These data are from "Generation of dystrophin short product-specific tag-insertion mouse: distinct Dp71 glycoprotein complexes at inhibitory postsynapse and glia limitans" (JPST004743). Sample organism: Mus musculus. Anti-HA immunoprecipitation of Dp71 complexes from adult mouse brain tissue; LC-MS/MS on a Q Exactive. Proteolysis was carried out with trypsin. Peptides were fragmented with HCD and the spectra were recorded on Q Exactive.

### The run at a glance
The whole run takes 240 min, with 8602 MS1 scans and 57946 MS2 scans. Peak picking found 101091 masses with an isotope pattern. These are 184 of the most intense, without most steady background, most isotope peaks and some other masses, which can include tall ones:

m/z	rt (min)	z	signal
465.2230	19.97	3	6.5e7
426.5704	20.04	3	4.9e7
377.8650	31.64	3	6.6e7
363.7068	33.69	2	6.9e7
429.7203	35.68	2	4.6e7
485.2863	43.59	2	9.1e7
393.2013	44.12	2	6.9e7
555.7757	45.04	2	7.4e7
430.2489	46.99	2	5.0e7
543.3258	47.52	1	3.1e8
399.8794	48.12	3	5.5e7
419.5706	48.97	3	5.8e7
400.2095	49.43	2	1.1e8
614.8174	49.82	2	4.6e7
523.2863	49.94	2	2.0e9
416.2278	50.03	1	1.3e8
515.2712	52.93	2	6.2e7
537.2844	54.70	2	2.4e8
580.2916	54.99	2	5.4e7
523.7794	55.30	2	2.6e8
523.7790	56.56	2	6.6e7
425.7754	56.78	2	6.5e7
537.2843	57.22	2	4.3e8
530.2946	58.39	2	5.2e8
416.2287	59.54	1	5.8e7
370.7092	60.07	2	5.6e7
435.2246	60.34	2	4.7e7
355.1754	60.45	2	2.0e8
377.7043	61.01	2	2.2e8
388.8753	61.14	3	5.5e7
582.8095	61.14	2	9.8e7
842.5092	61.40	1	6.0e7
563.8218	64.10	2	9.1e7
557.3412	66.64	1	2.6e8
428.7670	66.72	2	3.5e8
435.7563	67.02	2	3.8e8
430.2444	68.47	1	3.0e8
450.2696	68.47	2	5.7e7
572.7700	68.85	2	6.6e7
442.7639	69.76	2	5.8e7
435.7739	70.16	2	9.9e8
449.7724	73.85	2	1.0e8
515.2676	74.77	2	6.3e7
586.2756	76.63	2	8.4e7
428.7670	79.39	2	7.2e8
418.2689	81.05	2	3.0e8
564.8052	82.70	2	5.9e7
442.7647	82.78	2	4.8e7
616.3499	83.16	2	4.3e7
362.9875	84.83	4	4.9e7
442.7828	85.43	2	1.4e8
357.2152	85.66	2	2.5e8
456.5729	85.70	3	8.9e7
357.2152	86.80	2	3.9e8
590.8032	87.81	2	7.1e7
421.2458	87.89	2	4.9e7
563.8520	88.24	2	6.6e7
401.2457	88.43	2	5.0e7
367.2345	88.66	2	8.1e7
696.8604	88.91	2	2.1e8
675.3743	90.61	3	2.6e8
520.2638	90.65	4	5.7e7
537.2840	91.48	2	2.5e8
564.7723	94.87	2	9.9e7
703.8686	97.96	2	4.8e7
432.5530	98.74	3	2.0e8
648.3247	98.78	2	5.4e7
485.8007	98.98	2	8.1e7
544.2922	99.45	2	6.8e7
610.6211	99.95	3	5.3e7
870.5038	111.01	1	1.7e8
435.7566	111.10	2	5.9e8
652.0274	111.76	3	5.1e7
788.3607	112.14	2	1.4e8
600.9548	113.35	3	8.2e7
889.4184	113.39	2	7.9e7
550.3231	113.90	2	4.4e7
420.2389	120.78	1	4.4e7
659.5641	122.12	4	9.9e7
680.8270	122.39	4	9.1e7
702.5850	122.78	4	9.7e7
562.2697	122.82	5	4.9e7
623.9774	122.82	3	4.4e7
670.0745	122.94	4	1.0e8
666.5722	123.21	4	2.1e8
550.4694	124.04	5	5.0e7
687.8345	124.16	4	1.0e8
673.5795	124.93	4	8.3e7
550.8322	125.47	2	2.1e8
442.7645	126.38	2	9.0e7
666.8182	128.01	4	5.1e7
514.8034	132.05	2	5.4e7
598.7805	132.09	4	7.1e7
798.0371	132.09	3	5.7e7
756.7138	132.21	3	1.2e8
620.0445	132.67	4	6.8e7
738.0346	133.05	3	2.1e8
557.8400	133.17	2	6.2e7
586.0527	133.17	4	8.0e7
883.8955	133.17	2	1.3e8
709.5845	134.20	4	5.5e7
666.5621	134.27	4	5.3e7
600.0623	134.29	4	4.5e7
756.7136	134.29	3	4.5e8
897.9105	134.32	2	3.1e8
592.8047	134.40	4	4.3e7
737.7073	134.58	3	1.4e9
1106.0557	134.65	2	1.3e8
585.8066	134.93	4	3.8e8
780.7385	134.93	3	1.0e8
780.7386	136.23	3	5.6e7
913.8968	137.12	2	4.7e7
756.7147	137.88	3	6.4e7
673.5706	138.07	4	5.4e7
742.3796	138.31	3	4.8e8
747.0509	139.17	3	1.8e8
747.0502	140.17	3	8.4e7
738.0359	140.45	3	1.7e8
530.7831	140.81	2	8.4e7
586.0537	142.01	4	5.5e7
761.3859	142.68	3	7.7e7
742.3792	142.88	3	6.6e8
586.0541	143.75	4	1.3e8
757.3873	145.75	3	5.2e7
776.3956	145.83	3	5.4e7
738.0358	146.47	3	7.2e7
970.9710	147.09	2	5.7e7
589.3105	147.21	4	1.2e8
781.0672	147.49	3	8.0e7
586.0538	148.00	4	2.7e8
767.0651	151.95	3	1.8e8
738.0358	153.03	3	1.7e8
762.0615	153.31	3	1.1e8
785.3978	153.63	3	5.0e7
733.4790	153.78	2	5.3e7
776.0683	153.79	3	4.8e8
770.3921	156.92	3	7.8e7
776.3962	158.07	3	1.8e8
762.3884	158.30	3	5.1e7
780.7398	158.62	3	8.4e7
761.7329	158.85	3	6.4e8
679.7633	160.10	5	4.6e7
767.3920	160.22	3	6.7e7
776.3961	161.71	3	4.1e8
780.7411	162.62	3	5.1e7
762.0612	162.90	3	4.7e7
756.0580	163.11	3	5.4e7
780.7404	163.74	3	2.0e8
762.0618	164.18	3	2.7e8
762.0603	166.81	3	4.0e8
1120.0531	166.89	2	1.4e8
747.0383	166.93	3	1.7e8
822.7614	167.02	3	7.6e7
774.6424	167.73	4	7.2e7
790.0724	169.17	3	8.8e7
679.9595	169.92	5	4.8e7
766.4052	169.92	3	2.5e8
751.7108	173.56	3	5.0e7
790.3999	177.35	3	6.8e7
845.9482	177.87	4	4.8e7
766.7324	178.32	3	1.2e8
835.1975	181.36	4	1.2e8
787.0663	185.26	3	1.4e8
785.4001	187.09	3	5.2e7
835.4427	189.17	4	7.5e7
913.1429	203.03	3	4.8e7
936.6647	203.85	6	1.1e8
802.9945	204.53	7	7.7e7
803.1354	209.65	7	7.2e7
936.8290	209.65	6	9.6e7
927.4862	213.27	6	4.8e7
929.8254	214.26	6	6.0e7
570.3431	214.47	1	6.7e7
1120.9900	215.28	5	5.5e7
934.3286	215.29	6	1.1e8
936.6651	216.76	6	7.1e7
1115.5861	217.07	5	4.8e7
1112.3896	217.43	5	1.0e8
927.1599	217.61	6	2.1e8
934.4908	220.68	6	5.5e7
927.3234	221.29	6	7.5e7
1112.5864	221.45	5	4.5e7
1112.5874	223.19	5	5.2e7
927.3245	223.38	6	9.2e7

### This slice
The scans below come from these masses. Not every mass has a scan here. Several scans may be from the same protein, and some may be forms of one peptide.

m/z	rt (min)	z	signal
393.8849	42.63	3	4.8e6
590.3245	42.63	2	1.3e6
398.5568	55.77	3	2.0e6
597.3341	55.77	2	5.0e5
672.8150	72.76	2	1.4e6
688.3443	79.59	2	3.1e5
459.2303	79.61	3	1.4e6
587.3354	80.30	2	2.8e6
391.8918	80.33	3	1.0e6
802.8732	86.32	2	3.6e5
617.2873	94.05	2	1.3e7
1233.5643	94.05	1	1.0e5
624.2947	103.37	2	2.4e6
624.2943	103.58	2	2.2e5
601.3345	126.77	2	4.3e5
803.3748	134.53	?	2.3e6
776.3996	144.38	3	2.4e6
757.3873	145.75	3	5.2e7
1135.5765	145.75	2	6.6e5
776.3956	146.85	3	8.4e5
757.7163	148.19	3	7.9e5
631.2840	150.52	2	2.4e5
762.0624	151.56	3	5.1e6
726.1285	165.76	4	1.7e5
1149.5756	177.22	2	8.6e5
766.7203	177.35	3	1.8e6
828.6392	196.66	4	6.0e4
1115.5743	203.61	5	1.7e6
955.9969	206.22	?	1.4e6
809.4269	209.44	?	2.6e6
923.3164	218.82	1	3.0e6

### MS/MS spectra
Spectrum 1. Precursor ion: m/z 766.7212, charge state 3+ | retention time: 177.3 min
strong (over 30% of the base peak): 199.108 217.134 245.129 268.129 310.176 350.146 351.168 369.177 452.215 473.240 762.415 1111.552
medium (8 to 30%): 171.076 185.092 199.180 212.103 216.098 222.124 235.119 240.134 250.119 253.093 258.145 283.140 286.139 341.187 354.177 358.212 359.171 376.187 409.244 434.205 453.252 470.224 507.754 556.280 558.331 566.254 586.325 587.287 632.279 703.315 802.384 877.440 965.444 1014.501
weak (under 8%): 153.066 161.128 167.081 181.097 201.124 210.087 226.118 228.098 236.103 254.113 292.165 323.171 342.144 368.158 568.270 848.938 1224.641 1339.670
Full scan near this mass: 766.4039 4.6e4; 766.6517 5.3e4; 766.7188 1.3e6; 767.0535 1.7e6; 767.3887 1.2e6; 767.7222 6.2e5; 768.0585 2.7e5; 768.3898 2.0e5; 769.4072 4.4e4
Shortlist:
#1 (+27.99)-IGSTTNPFLDIPHDPNAAVYK | 0.90
From: PH and SEC7 domain-containing protein 3 (Psd3, Q2PFD7)
Ions assigned: 181.097 -> b2-H2O; 199.108 -> b2; 212.103 -> int NP; 216.098 -> int TN; 217.134 -> int PF-CO; 235.119 -> int PH; 245.129 -> int PF; 253.093 -> int HD; 258.145 -> a3; 268.129 -> b3-H2O; 283.140 -> int PNA; 286.139 -> b3; 292.165 -> y2-H2O; 310.176 -> y2; 350.146 -> int PHD; 354.177 -> int PNAA; 358.212 -> int PFL; 359.171 -> int NPF; 369.177 -> b4-H2O; 376.187 -> int FLD; 409.244 -> y3; 470.224 -> b5-H2O; 473.240 -> int PFLD; 507.754 -> y9++; 556.280 -> y10++; 586.325 -> int PFLDI; 632.279 -> int PHDPNA; 762.415 -> y7; 848.938 -> y15++; 877.440 -> y8; 1014.501 -> y9; 1111.552 -> y10; 1224.641 -> y11; 1339.670 -> y12

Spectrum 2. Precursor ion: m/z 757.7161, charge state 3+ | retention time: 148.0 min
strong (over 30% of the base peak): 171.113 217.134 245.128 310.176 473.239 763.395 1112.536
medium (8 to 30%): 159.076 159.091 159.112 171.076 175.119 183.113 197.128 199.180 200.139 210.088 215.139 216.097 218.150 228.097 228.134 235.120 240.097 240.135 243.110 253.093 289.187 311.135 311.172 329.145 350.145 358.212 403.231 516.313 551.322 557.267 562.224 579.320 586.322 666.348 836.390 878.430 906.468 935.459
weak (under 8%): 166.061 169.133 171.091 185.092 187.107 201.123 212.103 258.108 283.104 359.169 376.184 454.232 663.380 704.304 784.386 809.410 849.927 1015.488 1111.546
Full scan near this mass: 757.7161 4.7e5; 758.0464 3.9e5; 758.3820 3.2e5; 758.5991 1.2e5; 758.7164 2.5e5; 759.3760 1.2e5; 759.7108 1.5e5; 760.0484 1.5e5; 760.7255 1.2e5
Shortlist:
#1 IGSTTNPFLDIPHDPN(+0.98)AAVYK | 0.90
From: PH and SEC7 domain-containing protein 3 (Psd3, Q2PFD7)
Ions assigned: 171.113 -> b2; 240.135 -> b3-H2O; 258.108 -> int N(+0.98)AA; 310.176 -> y2; 350.145 -> int PHD; 358.212 -> int PFL; 454.232 -> int PN(+0.98)AAV; 473.239 -> int PFLD; 551.322 -> y5; 557.267 -> b6-NH3; 562.224 -> int PHDPN(+0.98); 586.322 -> int PFLDI; 666.348 -> y6; 763.395 -> y7; 878.430 -> y8; 906.468 -> y16++; 1015.488 -> y9; 1112.536 -> y10

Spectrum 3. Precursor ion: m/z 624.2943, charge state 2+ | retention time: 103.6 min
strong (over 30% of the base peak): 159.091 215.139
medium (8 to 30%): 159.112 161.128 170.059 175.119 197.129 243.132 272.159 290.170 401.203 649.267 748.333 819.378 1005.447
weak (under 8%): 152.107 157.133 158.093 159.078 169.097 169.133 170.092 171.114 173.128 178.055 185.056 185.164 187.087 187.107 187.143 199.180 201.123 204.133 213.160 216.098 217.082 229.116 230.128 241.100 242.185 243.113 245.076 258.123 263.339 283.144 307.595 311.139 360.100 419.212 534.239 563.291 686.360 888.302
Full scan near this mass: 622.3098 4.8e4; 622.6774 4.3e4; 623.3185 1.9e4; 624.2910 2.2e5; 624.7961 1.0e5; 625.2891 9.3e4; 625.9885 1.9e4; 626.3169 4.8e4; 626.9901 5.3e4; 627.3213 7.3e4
Shortlist:
#1 LEWAVDDEEK(+14.02) | 0.55
#2 LEWAVDDEE(+14.02)K | 0.35
The doubt is over which residue is modified.
From: PH and SEC7 domain-containing protein 3 (Psd3, Q2PFD7)
Ions assigned (top candidate): 159.091 -> imm(W); 161.128 -> y1; 171.114 -> int AV; 215.139 -> a2; 217.082 -> int DE-CO; 230.128 -> int WA-CO; 243.132 -> b2; 245.076 -> int DE; 258.123 -> int WA; 272.159 -> y2-H2O; 290.170 -> y2; 360.100 -> int DDE; 401.203 -> y3-H2O; 419.212 -> y3; 534.239 -> y4; 649.267 -> y5; 748.333 -> y6; 819.378 -> y7; 1005.447 -> y8

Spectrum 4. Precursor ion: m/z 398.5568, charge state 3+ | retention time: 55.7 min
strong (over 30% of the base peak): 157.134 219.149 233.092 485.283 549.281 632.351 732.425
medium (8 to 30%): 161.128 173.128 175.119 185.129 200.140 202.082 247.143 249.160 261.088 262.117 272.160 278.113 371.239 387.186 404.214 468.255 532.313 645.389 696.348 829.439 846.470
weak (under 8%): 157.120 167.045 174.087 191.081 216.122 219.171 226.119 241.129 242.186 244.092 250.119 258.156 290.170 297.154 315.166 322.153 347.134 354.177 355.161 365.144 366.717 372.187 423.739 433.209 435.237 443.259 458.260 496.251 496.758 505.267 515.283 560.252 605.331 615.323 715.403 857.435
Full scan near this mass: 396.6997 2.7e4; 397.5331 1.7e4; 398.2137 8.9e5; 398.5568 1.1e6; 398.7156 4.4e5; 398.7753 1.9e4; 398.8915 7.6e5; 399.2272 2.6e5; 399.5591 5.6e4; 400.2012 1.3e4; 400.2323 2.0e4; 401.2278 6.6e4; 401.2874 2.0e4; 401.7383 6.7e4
Shortlist:
#1 ALYNSIKNE(+14.02)K | 0.50
#2 ALYNSIKNEK(+14.02) | 0.40
The doubt is over which residue is modified.
From: PH and SEC7 domain-containing protein 3 (Psd3, Q2PFD7)
Ions assigned (top candidate): 157.134 -> a2; 185.129 -> b2; 272.160 -> y2-H2O; 290.170 -> y2; 297.154 -> int NSI-H2O; 315.166 -> int NSI; 347.134 -> int YNS-H2O; 365.144 -> int YNS; 366.717 -> y6++; 387.186 -> y3-NH3; 404.214 -> y3; 423.739 -> y7++; 443.259 -> int NSIK; 496.758 -> y8-NH3++; 505.267 -> y8++; 515.283 -> y4-NH3; 532.313 -> y4; 645.389 -> y5; 715.403 -> y6-NH3; 732.425 -> y6; 829.439 -> y7-NH3; 846.470 -> y7

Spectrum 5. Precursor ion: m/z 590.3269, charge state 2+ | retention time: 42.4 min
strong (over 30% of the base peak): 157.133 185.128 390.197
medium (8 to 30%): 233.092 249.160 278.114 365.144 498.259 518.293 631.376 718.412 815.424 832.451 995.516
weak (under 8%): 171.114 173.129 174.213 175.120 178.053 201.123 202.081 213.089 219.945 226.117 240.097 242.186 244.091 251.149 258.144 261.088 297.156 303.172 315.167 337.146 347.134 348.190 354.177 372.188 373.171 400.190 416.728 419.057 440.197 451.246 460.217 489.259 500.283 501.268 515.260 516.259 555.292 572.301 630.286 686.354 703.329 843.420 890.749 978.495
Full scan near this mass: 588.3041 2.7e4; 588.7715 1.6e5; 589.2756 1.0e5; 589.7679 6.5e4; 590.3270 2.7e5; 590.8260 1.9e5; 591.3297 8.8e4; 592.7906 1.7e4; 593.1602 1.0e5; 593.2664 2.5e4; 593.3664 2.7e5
Shortlist:
#1 ALYNSIKNEK | 0.99
From: PH and SEC7 domain-containing protein 3 (Psd3, Q2PFD7)
Ions assigned: 157.133 -> a2; 173.129 -> int SI-CO; 185.128 -> b2; 201.123 -> int SI; 202.081 -> int NS; 242.186 -> int IK; 244.091 -> int NE; 258.144 -> y2-H2O; 278.114 -> int YN; 297.156 -> int NSI-H2O; 315.167 -> int NSI; 347.134 -> int YNS-H2O; 348.190 -> b3; 365.144 -> int YNS; 372.188 -> y3-H2O; 373.171 -> y3-NH3; 390.197 -> y3; 416.728 -> y7++; 489.259 -> y8-H2O++; 498.259 -> y8++; 500.283 -> y4-H2O; 501.268 -> y4-NH3; 518.293 -> y4; 631.376 -> y5; 718.412 -> y6; 815.424 -> y7-NH3; 832.451 -> y7; 978.495 -> y8-NH3; 995.516 -> y8

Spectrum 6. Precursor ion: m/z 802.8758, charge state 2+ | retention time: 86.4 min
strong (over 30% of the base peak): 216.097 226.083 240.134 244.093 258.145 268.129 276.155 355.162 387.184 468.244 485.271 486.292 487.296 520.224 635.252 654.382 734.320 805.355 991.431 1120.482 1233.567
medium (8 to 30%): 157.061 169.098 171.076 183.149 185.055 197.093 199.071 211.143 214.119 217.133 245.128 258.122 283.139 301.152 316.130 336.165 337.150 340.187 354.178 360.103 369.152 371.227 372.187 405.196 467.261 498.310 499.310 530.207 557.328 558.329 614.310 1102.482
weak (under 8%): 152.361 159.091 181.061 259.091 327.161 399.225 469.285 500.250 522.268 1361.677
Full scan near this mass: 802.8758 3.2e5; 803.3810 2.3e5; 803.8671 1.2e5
Shortlist:
#1 NEKLEWAVDDEEK | 0.99
From: PH and SEC7 domain-containing protein 3 (Psd3, Q2PFD7)
Ions assigned: 159.091 -> imm(W); 216.097 -> a2; 226.083 -> b2-H2O; 244.093 -> b2; 258.122 -> int WA; 258.145 -> y2-H2O; 259.091 -> int EE; 276.155 -> y2; 316.130 -> int EW; 354.178 -> b3-H2O; 355.162 -> b3-NH3; 360.103 -> int DDE; 371.227 -> int EKL; 372.187 -> b3; 387.184 -> y3-H2O; 405.196 -> y3; 467.261 -> b4-H2O; 468.244 -> b4-NH3; 485.271 -> b4; 500.250 -> int LEWA; 520.224 -> y4; 614.310 -> b5; 635.252 -> y5; 734.320 -> y6; 805.355 -> y7; 991.431 -> y8; 1120.482 -> y9; 1233.567 -> y10

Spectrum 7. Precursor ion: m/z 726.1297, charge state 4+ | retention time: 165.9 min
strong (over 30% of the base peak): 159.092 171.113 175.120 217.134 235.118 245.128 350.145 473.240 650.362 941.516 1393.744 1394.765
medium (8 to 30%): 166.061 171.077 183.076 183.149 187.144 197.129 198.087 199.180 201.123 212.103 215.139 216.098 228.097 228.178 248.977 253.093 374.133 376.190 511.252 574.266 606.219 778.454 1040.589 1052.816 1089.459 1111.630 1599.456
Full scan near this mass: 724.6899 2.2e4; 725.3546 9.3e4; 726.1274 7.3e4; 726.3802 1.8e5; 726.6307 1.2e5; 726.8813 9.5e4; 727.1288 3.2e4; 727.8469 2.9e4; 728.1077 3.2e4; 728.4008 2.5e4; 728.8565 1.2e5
Shortlist:
#1 IGSTTNPFLDIPHDPNAAVYKSGFLAR | 0.90
From: PH and SEC7 domain-containing protein 3 (Psd3, Q2PFD7)
Ions assigned: 171.113 -> b2; 175.120 -> y1; 350.145 -> int PHD; 473.240 -> int PFLD; 650.362 -> y6; 778.454 -> y7; 941.516 -> y8; 1040.589 -> y9; 1111.630 -> y10; 1393.744 -> y13

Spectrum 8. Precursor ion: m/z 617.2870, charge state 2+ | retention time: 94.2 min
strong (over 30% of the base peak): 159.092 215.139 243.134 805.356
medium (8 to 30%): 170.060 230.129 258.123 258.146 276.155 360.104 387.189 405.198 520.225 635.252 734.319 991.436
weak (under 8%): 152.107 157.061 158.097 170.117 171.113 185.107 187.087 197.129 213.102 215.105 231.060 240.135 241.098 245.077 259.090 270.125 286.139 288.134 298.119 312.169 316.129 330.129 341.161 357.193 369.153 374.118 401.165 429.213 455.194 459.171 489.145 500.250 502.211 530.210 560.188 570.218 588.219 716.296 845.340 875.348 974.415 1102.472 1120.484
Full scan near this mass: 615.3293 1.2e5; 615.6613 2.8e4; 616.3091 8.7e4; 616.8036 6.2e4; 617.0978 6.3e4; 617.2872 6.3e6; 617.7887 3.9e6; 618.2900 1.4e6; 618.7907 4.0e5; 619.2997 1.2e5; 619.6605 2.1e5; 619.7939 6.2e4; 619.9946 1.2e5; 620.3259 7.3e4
Relative to scan 6, the neutral mass is about 371.18 Da lighter. Shared peaks include that scan's y2, y3, y4, y5, y6, y7, y8 and y9. Shifted by that mass: that scan's b5 to 243.134 (b2 here).
Shortlist:
#1 LEWAVDDEEK | 0.99
From: PH and SEC7 domain-containing protein 3 (Psd3, Q2PFD7)
Ions assigned: 159.092 -> imm(W); 171.113 -> int AV; 215.139 -> a2; 230.129 -> int WA-CO; 231.060 -> int DD; 243.134 -> b2; 245.077 -> int DE; 258.123 -> int WA; 258.146 -> y2-H2O; 259.090 -> int EE; 276.155 -> y2; 286.139 -> int AVD; 288.134 -> int EW-CO; 298.119 -> int EW-H2O; 316.129 -> int EW; 330.129 -> int VDD; 357.193 -> int WAV; 360.104 -> int DDE; 374.118 -> int DEE; 387.189 -> y3-H2O; 401.165 -> int AVDD; 405.198 -> y3; 429.213 -> b3; 459.171 -> int VDDE; 489.145 -> int DDEE; 500.250 -> b4; 502.211 -> y4-H2O; 520.225 -> y4; 635.252 -> y5; 734.319 -> y6; 805.356 -> y7; 974.415 -> y8-NH3; 991.436 -> y8; 1102.472 -> y9-H2O; 1120.484 -> y9

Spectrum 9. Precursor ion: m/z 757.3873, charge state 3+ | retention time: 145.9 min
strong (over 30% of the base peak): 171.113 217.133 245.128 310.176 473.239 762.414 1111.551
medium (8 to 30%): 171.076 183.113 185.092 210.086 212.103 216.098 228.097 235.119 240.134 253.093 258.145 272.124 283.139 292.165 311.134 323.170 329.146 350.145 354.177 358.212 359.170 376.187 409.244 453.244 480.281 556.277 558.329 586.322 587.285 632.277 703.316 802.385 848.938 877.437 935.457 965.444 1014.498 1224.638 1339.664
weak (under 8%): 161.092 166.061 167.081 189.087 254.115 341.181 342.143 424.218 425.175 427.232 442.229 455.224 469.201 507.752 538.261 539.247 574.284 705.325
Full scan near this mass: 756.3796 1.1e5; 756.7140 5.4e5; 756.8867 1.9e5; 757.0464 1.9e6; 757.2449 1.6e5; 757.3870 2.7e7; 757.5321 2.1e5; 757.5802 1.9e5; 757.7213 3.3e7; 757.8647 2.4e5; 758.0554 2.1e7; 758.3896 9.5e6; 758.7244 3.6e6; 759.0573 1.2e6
Against scan 2, this peptide measures about 0.99 Da lighter. Recurring here: scan 2's b2 and y2. Moved by the same mass: scan 2's y7 to 762.414, y8 to 877.437, y9 to 1014.498, y10 to 1111.551.
Shortlist:
#1 IGSTTNPFLDIPHDPNAAVYK | 0.99
From: PH and SEC7 domain-containing protein 3 (Psd3, Q2PFD7)
Ions assigned: 171.113 -> b2; 240.134 -> b3-H2O; 258.145 -> b3; 283.139 -> int PNA; 292.165 -> y2-H2O; 310.176 -> y2; 341.181 -> b4-H2O; 350.145 -> int PHD; 354.177 -> int PNAA; 358.212 -> int PFL; 359.170 -> int NPF; 376.187 -> int FLD; 409.244 -> y3; 442.229 -> b5-H2O; 453.244 -> int PNAAV; 473.239 -> int PFLD; 480.281 -> y4; 507.752 -> y9++; 556.277 -> y10++; 574.284 -> b6; 586.322 -> int PFLDI; 632.277 -> int PHDPNA; 762.414 -> y7; 848.938 -> y15++; 877.437 -> y8; 1014.498 -> y9; 1111.551 -> y10; 1224.638 -> y11; 1339.664 -> y12

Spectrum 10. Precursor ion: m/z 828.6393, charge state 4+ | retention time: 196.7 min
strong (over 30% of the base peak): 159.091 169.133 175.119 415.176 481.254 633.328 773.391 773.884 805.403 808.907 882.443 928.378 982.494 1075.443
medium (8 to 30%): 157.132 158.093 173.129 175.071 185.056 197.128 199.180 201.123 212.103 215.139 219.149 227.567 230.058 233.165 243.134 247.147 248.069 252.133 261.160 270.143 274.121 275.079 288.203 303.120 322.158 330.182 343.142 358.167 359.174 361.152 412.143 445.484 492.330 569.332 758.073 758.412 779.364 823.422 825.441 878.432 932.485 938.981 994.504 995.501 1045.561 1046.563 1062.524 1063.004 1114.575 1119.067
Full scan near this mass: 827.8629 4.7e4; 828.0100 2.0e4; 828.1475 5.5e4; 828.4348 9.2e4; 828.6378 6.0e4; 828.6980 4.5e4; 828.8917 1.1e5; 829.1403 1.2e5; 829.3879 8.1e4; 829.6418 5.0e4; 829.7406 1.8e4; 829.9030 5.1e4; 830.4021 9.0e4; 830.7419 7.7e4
Shortlist:
#1 NC(+57.02)HMGTQVFLC(+57.02)SLFAPVC(+57.02)LDRPIYPC(+57.02)R | 0.99
From: Secreted frizzled-related protein 1 (Sfrp1, Q8C4U3)
Ions assigned: 158.093 -> y1-NH3; 169.133 -> int PV-CO; 173.129 -> int SL-CO; 175.119 -> y1; 197.128 -> int PV; 201.123 -> int SL; 219.149 -> int VF-CO; 230.058 -> int C(+57.02)S-H2O; 233.165 -> int FL-CO; 247.147 -> int VF; 248.069 -> int C(+57.02)S; 261.160 -> int FL; 274.121 -> int LC(+57.02); 275.079 -> b2; 343.142 -> int LC(+57.02)S-H2O; 361.152 -> int LC(+57.02)S; 412.143 -> b3; 415.176 -> y3-NH3; 481.254 -> y7++; 773.391 -> y12++; 805.403 -> y6; 808.907 -> y13++; 882.443 -> y14++; 928.378 -> b8; 938.981 -> y15++; 982.494 -> y16++; 1062.524 -> y17++; 1075.443 -> b9; 1119.067 -> y18++

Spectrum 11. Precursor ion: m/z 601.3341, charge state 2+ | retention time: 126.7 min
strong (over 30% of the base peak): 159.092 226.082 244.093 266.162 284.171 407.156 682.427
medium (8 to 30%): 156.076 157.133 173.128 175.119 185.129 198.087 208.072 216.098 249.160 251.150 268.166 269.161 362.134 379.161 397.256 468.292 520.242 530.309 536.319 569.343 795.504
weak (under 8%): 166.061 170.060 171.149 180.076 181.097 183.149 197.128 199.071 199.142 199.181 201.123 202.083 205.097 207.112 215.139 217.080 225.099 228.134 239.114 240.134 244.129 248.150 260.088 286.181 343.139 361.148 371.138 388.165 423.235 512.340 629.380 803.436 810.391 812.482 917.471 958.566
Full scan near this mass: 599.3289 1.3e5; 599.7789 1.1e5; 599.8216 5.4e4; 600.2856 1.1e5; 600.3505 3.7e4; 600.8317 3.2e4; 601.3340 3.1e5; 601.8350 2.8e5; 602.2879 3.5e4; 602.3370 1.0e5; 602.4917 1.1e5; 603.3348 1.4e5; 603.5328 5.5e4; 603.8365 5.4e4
Shortlist:
#1 (+27.99)-SQYLLTAIHK | 0.90
From: Secreted frizzled-related protein 1 (Sfrp1, Q8C4U3)
Ions assigned: 157.133 -> int AI-CO; 185.129 -> int AI; 197.128 -> int LT-H2O; 215.139 -> int LT; 216.098 -> a2; 226.082 -> b2-H2O; 244.093 -> b2; 251.150 -> int IH; 266.162 -> y2-H2O; 284.171 -> y2; 379.161 -> a3; 397.256 -> y3; 407.156 -> b3; 423.235 -> int TAIH; 468.292 -> y4; 520.242 -> b4; 569.343 -> y5; 682.427 -> y6; 795.504 -> y7; 958.566 -> y8

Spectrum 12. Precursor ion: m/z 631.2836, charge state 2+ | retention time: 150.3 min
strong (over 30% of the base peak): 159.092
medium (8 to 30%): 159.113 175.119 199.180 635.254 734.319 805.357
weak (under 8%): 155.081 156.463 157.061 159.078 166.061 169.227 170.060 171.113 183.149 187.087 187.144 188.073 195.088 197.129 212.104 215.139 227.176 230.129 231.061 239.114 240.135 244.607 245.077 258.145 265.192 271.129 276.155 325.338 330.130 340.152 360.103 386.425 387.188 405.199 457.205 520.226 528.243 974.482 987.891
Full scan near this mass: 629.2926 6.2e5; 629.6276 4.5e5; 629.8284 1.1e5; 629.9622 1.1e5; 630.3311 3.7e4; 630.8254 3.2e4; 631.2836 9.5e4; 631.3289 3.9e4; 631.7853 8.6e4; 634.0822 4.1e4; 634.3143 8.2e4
Compared with scan 8, the neutral mass is about 27.99 Da heavier. Shared peaks include that scan's y2, y3, y4, y5, y6 and y7. Shifted by that mass: scan 8's b2 to 271.129, b3 to 457.205, b4 to 528.243.
Shortlist:
#1 (+27.99)-LEWAVDDEEK | 0.90
From: PH and SEC7 domain-containing protein 3 (Psd3, Q2PFD7)
Ions assigned: 159.092 -> imm(W); 171.113 -> int AV; 231.061 -> int DD; 245.077 -> int DE; 258.145 -> y2-H2O; 271.129 -> b2; 276.155 -> y2; 330.130 -> int VDD; 360.103 -> int DDE; 387.188 -> y3-H2O; 405.199 -> y3; 457.205 -> b3; 520.226 -> y4; 528.243 -> b4; 635.254 -> y5; 734.319 -> y6; 805.357 -> y7

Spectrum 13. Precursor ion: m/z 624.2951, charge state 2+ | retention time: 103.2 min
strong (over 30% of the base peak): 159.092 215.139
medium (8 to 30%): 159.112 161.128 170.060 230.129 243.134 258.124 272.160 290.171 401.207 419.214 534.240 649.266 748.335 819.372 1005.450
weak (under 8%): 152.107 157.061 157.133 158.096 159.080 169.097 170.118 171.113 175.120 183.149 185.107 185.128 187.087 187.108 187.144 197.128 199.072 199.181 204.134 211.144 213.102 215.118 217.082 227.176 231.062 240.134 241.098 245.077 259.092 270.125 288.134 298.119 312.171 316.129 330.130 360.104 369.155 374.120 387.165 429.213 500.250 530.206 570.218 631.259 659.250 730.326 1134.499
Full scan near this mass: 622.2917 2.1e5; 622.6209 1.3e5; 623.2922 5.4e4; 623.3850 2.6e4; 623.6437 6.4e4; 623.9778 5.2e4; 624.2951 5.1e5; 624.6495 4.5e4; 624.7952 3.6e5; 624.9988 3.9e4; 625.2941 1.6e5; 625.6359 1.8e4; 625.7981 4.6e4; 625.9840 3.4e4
Relative to scan 8, the neutral mass is about 14.02 Da heavier. Shared peaks include that scan's b2, b3 and b4. Shifted by that mass: scan 8's y2 to 290.171, y3 to 419.214, y4 to 534.240, y5 to 649.266, y6 to 748.335.
Shortlist:
#1 LEWAVDDEEK(+14.02) | 0.60
#2 LEWAVDDEE(+14.02)K | 0.30
The doubt is over which residue is modified.
From: PH and SEC7 domain-containing protein 3 (Psd3, Q2PFD7)
Ions assigned (top candidate): 159.092 -> imm(W); 161.128 -> y1; 171.113 -> int AV; 215.139 -> a2; 217.082 -> int DE-CO; 230.129 -> int WA-CO; 231.062 -> int DD; 243.134 -> b2; 245.077 -> int DE; 258.124 -> int WA; 259.092 -> int EE; 272.160 -> y2-H2O; 290.171 -> y2; 316.129 -> y5-H2O++; 330.130 -> int VDD; 360.104 -> int DDE; 369.155 -> int EWA-H2O; 374.120 -> int DEE; 387.165 -> int EWA; 401.207 -> y3-H2O; 419.214 -> y3; 429.213 -> b3; 500.250 -> b4; 534.240 -> y4; 631.259 -> y5-H2O; 649.266 -> y5; 730.326 -> y6-H2O; 748.335 -> y6; 819.372 -> y7; 1005.450 -> y8; 1134.499 -> y9

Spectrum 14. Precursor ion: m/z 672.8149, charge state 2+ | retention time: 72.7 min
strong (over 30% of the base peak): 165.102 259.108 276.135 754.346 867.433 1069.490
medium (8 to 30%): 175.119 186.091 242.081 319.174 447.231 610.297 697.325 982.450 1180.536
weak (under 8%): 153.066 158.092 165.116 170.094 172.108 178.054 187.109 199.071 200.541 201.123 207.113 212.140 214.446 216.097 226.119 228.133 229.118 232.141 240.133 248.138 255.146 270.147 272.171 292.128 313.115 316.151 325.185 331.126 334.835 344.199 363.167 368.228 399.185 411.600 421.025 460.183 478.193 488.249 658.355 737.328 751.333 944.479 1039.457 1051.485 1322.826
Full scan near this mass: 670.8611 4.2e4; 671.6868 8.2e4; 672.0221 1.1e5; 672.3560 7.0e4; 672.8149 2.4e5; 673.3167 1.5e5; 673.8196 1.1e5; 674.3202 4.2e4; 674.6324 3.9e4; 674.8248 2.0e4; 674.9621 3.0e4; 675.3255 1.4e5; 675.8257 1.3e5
Shortlist:
#1 FQSDIGSYQSGR | 0.99
From: Secreted frizzled-related protein 1 (Sfrp1, Q8C4U3)
Ions assigned: 158.092 -> y1-NH3; 175.119 -> y1; 201.123 -> int DI-CO; 216.097 -> int QS; 229.118 -> int DI; 232.141 -> y2; 248.138 -> a2; 259.108 -> b2-NH3; 276.135 -> b2; 292.128 -> int YQ; 313.115 -> int QSD-H2O; 316.151 -> int SDI; 319.174 -> y3; 331.126 -> int QSD; 363.167 -> b3; 447.231 -> y4; 460.183 -> b4-H2O; 478.193 -> b4; 610.297 -> y5; 697.325 -> y6; 737.328 -> y7-NH3; 754.346 -> y7; 867.433 -> y8; 1051.485 -> y10-H2O; 1069.490 -> y10

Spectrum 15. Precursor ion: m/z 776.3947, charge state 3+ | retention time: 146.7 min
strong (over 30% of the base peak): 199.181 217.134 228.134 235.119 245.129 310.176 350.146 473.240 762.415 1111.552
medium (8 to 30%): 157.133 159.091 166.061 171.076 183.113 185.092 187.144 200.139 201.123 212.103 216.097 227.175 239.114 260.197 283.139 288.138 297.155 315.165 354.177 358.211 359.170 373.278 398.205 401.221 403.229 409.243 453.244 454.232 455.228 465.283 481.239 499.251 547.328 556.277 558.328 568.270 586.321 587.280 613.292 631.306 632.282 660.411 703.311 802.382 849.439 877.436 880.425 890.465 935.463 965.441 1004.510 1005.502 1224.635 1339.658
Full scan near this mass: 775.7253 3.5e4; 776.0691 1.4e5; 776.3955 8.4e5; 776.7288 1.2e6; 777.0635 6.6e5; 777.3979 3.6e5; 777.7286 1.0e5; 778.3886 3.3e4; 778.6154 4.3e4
Against scan 9, this peptide measures about 57.02 Da heavier. The peaks in common include scan 9's y2, y3, y7, y8, y10, y10++, y11 and y12. Shifted by that mass: that scan's b2 to 228.134, b3 to 315.165, b6 to 631.306.
Shortlist:
#1 (+57.02)-IGSTTNPFLDIPHDPNAAVYK | 0.75
#2 anything else | 0.25
From: PH and SEC7 domain-containing protein 3 (Psd3, Q2PFD7), if the peptide is right
Ions assigned: 200.139 -> a2; 228.134 -> b2; 283.139 -> int PNA; 297.155 -> b3-H2O; 310.176 -> y2; 315.165 -> b3; 350.146 -> int PHD; 354.177 -> int PNAA; 358.211 -> int PFL; 359.170 -> int NPF; 398.205 -> b4-H2O; 409.243 -> y3; 453.244 -> int PNAAV; 473.240 -> int PFLD; 499.251 -> b5-H2O; 556.277 -> y10++; 586.321 -> int PFLDI; 613.292 -> b6-H2O; 631.306 -> b6; 632.282 -> int PHDPNA; 762.415 -> y7; 877.436 -> y8; 880.425 -> b16-NH3++; 1111.552 -> y10; 1224.635 -> y11; 1339.658 -> y12

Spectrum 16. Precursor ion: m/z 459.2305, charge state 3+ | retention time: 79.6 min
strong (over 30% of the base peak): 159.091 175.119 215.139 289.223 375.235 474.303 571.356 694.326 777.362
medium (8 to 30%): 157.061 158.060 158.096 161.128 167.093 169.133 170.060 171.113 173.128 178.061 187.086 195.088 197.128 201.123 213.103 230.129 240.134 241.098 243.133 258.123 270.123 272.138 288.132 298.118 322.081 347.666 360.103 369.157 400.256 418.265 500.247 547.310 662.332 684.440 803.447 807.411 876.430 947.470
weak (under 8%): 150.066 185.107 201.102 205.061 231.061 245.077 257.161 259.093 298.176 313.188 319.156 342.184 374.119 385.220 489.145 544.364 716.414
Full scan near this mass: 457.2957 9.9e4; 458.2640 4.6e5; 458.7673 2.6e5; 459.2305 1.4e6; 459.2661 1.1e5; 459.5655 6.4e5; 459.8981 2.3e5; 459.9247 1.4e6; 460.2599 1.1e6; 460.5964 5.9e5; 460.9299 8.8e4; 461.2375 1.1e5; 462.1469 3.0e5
Shortlist:
#1 LEWAVDDEEKK(+14.02) | 0.45
#2 LEWAVDDEEK(+14.02)K | 0.40
#3 anything else | 0.15
The doubt is over which residue is modified.
From: PH and SEC7 domain-containing protein 3 (Psd3, Q2PFD7)
Ions assigned (top candidate): 159.091 -> imm(W); 161.128 -> y1; 201.123 -> y3-NH3++; 215.139 -> a2; 243.133 -> b2; 289.223 -> y2; 360.103 -> int DDE; 374.119 -> int DEE; 400.256 -> y3-H2O; 418.265 -> y3; 489.145 -> int DDEE; 500.247 -> b4; 547.310 -> y4; 662.332 -> y5; 777.362 -> y6; 876.430 -> y7; 947.470 -> y8

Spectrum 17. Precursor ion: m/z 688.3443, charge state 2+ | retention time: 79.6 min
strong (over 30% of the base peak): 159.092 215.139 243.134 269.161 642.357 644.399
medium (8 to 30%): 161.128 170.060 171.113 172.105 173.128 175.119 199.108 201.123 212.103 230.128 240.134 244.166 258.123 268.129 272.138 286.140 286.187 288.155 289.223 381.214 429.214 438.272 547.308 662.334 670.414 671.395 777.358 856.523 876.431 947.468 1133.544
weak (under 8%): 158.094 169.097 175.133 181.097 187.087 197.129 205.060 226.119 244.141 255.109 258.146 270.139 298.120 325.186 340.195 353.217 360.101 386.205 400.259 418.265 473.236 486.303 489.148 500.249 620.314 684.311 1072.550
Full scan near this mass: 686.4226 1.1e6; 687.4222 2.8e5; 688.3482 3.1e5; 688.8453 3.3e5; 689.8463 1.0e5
Relative to scan 8, the neutral mass is about 142.11 Da heavier. Recurring here: that scan's b2, b3 and b4. Shifted by that mass: scan 8's y2 to 418.265 (y3 here), y3 to 547.308 (y4 here), y4 to 662.334 (y5 here), y5 to 777.358 (y6 here), y6 to 876.431 (y7 here).
Shortlist:
#1 LEWAVDDEEKK(+14.02) | 0.70
#2 LEWAVDDEEK(+14.02)K | 0.20
The doubt is over which residue is modified.
From: PH and SEC7 domain-containing protein 3 (Psd3, Q2PFD7)
Ions assigned (top candidate): 159.092 -> imm(W); 161.128 -> y1; 215.139 -> a2; 243.134 -> b2; 286.140 -> int AVD; 289.223 -> y2; 360.101 -> int DDE; 400.259 -> y3-H2O; 418.265 -> y3; 429.214 -> b3; 489.148 -> int DDEE; 500.249 -> b4; 547.308 -> y4; 662.334 -> y5; 777.358 -> y6; 876.431 -> y7; 947.468 -> y8; 1133.544 -> y9

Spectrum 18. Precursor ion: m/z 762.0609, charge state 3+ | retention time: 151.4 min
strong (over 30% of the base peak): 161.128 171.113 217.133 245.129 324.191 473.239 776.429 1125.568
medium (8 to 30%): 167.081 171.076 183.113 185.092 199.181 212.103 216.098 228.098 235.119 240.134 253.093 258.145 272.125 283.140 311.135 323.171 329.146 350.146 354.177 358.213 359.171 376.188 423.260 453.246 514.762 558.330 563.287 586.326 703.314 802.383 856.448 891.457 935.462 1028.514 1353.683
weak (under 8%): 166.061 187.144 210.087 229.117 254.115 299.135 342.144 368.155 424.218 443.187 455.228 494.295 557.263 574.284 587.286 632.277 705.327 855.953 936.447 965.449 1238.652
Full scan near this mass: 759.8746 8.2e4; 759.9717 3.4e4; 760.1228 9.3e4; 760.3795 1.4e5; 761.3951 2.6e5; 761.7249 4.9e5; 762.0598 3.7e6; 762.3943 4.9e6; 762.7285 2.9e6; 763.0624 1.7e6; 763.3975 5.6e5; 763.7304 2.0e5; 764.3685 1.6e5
Shortlist: no confident match

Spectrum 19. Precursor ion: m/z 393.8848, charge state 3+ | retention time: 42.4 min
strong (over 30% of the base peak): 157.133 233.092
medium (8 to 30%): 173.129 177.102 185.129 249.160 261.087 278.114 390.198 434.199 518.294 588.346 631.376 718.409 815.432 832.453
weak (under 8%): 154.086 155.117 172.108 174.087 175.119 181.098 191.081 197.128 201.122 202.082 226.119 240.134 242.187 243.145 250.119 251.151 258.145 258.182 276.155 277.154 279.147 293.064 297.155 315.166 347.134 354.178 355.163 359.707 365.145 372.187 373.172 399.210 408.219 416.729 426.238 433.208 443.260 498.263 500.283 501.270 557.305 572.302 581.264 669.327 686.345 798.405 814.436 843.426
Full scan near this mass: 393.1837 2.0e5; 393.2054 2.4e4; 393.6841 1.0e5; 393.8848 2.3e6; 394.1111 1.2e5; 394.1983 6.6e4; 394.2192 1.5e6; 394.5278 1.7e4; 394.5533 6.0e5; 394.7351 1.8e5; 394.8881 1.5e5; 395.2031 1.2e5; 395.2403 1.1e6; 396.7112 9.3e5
The same neutral mass as scan 5, in a different charge state and at about the same time. Recurring here: that scan's b2, y3, y4, y5, y6, y7, y7++ and y8++.
Shortlist:
#1 ALYNSIKNEK | 0.99
From: PH and SEC7 domain-containing protein 3 (Psd3, Q2PFD7)
Ions assigned: 157.133 -> a2; 173.129 -> int SI-CO; 174.087 -> int NS-CO; 185.129 -> b2; 201.122 -> int SI; 202.082 -> int NS; 242.187 -> int IK; 243.145 -> int KN; 249.160 -> int LY-CO; 250.119 -> int YN-CO; 258.145 -> y2-H2O; 276.155 -> y2; 277.154 -> int LY; 278.114 -> int YN; 297.155 -> int NSI-H2O; 315.166 -> int NSI; 347.134 -> int YNS-H2O; 359.707 -> y6++; 365.145 -> int YNS; 372.187 -> y3-H2O; 373.172 -> y3-NH3; 390.198 -> y3; 408.219 -> y7-NH3++; 416.729 -> y7++; 443.260 -> int NSIK; 498.263 -> y8++; 500.283 -> y4-H2O; 501.270 -> y4-NH3; 518.294 -> y4; 631.376 -> y5; 718.409 -> y6; 814.436 -> y7-H2O; 815.432 -> y7-NH3; 832.453 -> y7

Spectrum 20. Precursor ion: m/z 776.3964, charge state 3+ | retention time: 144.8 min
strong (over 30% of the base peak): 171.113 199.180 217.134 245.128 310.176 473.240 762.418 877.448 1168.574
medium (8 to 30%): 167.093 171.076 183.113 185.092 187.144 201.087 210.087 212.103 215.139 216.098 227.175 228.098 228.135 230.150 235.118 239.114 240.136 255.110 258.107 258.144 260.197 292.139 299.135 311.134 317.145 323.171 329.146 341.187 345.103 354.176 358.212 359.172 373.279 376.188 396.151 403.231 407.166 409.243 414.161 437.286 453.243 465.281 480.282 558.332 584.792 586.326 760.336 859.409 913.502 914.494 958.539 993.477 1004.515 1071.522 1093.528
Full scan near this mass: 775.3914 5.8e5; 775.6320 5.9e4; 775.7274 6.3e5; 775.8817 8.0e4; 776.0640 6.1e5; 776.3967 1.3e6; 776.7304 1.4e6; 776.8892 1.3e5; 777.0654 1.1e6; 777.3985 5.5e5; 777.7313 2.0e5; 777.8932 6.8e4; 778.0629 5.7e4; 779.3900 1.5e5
Shortlist:
#1 IGSTTNPFLDIPHD(+57.02)PNAAVYK | 0.35
#2 anything else | 0.65
From: PH and SEC7 domain-containing protein 3 (Psd3, Q2PFD7), if the peptide is right
Ions assigned: 171.113 -> b2; 230.150 -> a3; 240.136 -> b3-H2O; 258.144 -> b3; 299.135 -> int TTN-H2O; 310.176 -> y2; 317.145 -> int TTN; 354.176 -> int PNAA; 358.212 -> int PFL; 359.172 -> int NPF; 376.188 -> int FLD; 407.166 -> int PHD(+57.02); 409.243 -> y3; 453.243 -> int PNAAV; 473.240 -> int PFLD; 480.282 -> y4; 584.792 -> y10++; 586.326 -> int PFLDI; 762.418 -> y7; 877.448 -> y15++; 1071.522 -> y9; 1168.574 -> y10

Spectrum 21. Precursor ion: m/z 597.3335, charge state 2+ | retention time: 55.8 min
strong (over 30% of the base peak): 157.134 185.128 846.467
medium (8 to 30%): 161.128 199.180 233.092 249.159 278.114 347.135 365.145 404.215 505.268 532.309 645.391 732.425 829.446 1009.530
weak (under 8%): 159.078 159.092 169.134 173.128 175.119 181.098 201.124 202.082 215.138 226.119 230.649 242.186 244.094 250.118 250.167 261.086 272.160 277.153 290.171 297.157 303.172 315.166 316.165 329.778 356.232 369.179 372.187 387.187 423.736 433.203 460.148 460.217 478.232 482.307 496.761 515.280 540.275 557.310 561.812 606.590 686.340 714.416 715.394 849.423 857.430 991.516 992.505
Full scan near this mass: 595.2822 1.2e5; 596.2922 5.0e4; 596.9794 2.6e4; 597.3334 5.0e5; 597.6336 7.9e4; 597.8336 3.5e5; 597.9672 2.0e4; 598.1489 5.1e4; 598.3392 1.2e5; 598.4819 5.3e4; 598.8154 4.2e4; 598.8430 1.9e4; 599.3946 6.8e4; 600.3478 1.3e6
Relative to scan 5, the neutral mass is about 14.01 Da heavier. Shared peaks include scan 5's b2. Shifted by that mass: that scan's y3 to 404.215, y4 to 532.309, y5 to 645.391, y6 to 732.425, y7 to 846.467.
Shortlist:
#1 ALYNSIKNEK(+14.02) | 0.70
#2 ALYNSIKNE(+14.02)K | 0.20
The doubt is over which residue is modified.
From: PH and SEC7 domain-containing protein 3 (Psd3, Q2PFD7)
Ions assigned (top candidate): 157.134 -> a2; 161.128 -> y1; 173.128 -> int SI-CO; 185.128 -> b2; 201.124 -> int SI; 202.082 -> int NS; 242.186 -> int IK; 244.094 -> int NE; 249.159 -> int LY-CO; 250.118 -> int YN-CO; 272.160 -> y2-H2O; 277.153 -> int LY; 278.114 -> int YN; 290.171 -> y2; 297.157 -> int NSI-H2O; 315.166 -> int NSI; 347.135 -> int YNS-H2O; 356.232 -> int IKN; 365.145 -> int YNS; 372.187 -> int KNE; 387.187 -> y3-NH3; 404.215 -> y3; 423.736 -> y7++; 478.232 -> int LYNS; 496.761 -> y8-NH3++; 505.268 -> y8++; 515.280 -> y4-NH3; 532.309 -> y4; 561.812 -> y9++; 645.391 -> y5; 714.416 -> y6-H2O; 715.394 -> y6-NH3; 732.425 -> y6; 829.446 -> y7-NH3; 846.467 -> y7; 991.516 -> y8-H2O; 992.505 -> y8-NH3; 1009.530 -> y8

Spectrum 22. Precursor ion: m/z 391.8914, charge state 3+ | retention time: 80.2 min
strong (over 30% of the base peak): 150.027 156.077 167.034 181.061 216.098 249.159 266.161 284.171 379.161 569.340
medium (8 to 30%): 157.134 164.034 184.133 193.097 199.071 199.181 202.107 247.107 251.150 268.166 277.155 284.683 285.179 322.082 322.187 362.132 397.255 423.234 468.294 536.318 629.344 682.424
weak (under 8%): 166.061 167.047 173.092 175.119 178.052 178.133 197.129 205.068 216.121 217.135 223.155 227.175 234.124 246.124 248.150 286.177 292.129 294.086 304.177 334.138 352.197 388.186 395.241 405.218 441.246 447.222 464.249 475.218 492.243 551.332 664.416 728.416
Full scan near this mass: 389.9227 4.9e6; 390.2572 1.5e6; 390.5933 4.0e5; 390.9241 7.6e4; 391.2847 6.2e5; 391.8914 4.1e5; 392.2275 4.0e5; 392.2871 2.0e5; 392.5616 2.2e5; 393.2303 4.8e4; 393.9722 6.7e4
Relative to scan 11, the neutral mass is about 28.00 Da lighter. Recurring here: scan 11's y2, y3, y4, y5 and y6. Shifted by that mass: scan 11's b2 to 216.098, b3 to 379.161, b4 to 492.243.
Shortlist:
#1 SQYLLTAIHK | 0.99
From: Secreted frizzled-related protein 1 (Sfrp1, Q8C4U3)
Ions assigned: 199.071 -> b2-NH3; 216.098 -> b2; 266.161 -> y2-H2O; 268.166 -> int LTA-H2O; 284.171 -> y2; 286.177 -> int LTA; 322.187 -> int AIH; 362.132 -> b3-NH3; 379.161 -> b3; 397.255 -> y3; 423.234 -> int TAIH; 464.249 -> a4; 468.294 -> y4; 475.218 -> b4-NH3; 492.243 -> b4; 551.332 -> y5-H2O; 569.340 -> y5; 664.416 -> y6-H2O; 682.424 -> y6

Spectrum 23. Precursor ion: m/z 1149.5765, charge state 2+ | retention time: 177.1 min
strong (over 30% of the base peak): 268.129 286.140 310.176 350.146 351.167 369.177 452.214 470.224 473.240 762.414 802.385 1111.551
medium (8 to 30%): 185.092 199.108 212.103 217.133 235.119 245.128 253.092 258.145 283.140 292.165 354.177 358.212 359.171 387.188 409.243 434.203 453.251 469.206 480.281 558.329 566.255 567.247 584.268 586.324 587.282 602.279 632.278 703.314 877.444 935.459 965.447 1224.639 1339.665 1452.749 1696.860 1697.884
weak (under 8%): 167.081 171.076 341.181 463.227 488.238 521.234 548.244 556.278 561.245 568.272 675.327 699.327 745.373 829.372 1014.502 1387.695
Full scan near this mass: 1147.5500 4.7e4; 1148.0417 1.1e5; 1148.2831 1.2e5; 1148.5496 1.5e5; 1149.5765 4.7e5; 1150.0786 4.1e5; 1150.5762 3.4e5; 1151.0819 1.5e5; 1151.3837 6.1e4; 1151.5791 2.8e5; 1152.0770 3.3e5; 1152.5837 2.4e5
Same neutral mass as scan 1, in a different charge state and at about the same time. Recurring here: that scan's y3, y7, y8, y9, y10, y10++, y11 and y12.
Shortlist:
#1 (+27.99)-IGSTTNPFLDIPHDPNAAVYK | 0.90
From: PH and SEC7 domain-containing protein 3 (Psd3, Q2PFD7)
Ions assigned: 199.108 -> b2; 212.103 -> int NP; 217.133 -> int PF-CO; 235.119 -> int PH; 245.128 -> int PF; 253.092 -> int HD; 258.145 -> a3; 268.129 -> b3-H2O; 283.140 -> int PNA; 286.140 -> b3; 292.165 -> y2-H2O; 310.176 -> y2; 350.146 -> int PHD; 354.177 -> int PNAA; 358.212 -> int PFL; 359.171 -> int NPF; 369.177 -> b4-H2O; 387.188 -> b4; 409.243 -> y3; 463.227 -> int DIPH; 470.224 -> b5-H2O; 473.240 -> int PFLD; 480.281 -> y4; 488.238 -> b5; 556.278 -> y10++; 561.245 -> int PHDPN; 584.268 -> b6-H2O; 586.324 -> int PFLDI; 602.279 -> b6; 632.278 -> int PHDPNA; 699.327 -> b7; 762.414 -> y7; 829.372 -> b8-NH3; 877.444 -> y8; 1014.502 -> y9; 1111.551 -> y10; 1224.639 -> y11; 1339.665 -> y12; 1452.749 -> y13; 1696.860 -> y15

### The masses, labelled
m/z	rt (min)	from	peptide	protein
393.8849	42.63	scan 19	ALYNSIKNEK	Psd3
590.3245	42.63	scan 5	ALYNSIKNEK	Psd3
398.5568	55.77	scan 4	ALYNSIKNE(+14.02)K (site uncertain)	Psd3
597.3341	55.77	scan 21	ALYNSIKNEK(+14.02) (site uncertain)	Psd3
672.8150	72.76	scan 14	FQSDIGSYQSGR	Sfrp1
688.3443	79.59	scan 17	LEWAVDDEEKK(+14.02) (site uncertain)	Psd3
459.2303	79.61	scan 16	LEWAVDDEEKK(+14.02) (site uncertain)	Psd3
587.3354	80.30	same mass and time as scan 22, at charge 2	SQYLLTAIHK	Sfrp1
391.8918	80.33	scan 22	SQYLLTAIHK	Sfrp1
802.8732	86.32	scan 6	NEKLEWAVDDEEK	Psd3
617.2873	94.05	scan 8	LEWAVDDEEK	Psd3
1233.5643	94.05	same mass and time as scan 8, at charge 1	LEWAVDDEEK	Psd3
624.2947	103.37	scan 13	LEWAVDDEEK(+14.02) (site uncertain)	Psd3
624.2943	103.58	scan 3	LEWAVDDEEK(+14.02) (site uncertain)	Psd3
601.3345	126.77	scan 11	(+27.99)-SQYLLTAIHK	Sfrp1
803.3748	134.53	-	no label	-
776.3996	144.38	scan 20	IGSTTNPFLDIPHD(+57.02)PNAAVYK (only a guess)	Psd3, if the peptide is right
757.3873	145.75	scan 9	IGSTTNPFLDIPHDPNAAVYK	Psd3
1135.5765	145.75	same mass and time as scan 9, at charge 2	IGSTTNPFLDIPHDPNAAVYK	Psd3
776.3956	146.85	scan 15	(+57.02)-IGSTTNPFLDIPHDPNAAVYK (uncertain)	Psd3, if the peptide is right
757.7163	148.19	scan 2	IGSTTNPFLDIPHDPN(+0.98)AAVYK	Psd3
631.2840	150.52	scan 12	(+27.99)-LEWAVDDEEK	Psd3
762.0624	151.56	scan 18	no label	-
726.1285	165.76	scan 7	IGSTTNPFLDIPHDPNAAVYKSGFLAR	Psd3
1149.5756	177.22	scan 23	(+27.99)-IGSTTNPFLDIPHDPNAAVYK	Psd3
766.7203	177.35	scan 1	(+27.99)-IGSTTNPFLDIPHDPNAAVYK	Psd3
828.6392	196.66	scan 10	NC(+57.02)HMGTQVFLC(+57.02)SLFAPVC(+57.02)LDRPIYPC(+57.02)R	Sfrp1
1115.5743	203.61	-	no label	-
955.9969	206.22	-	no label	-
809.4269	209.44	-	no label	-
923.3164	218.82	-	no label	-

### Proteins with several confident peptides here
- Scans 1, 2, 3, 4, 5, 6, 7, 8, 9, 12, 13, 16, 17, 19, 21 and 23: 6 peptides of PH and SEC7 domain-containing protein 3 (Psd3, Q2PFD7). These scans cover residues 715-735 and 757-783 of its 1037 residues. Scans 15 and 20 may belong here too.
- Scans 10, 11, 14 and 22: 3 peptides of Secreted frizzled-related protein 1 (Sfrp1, Q8C4U3). These scans cover residues 39-50, 104-130 and 277-286 of its 314 residues.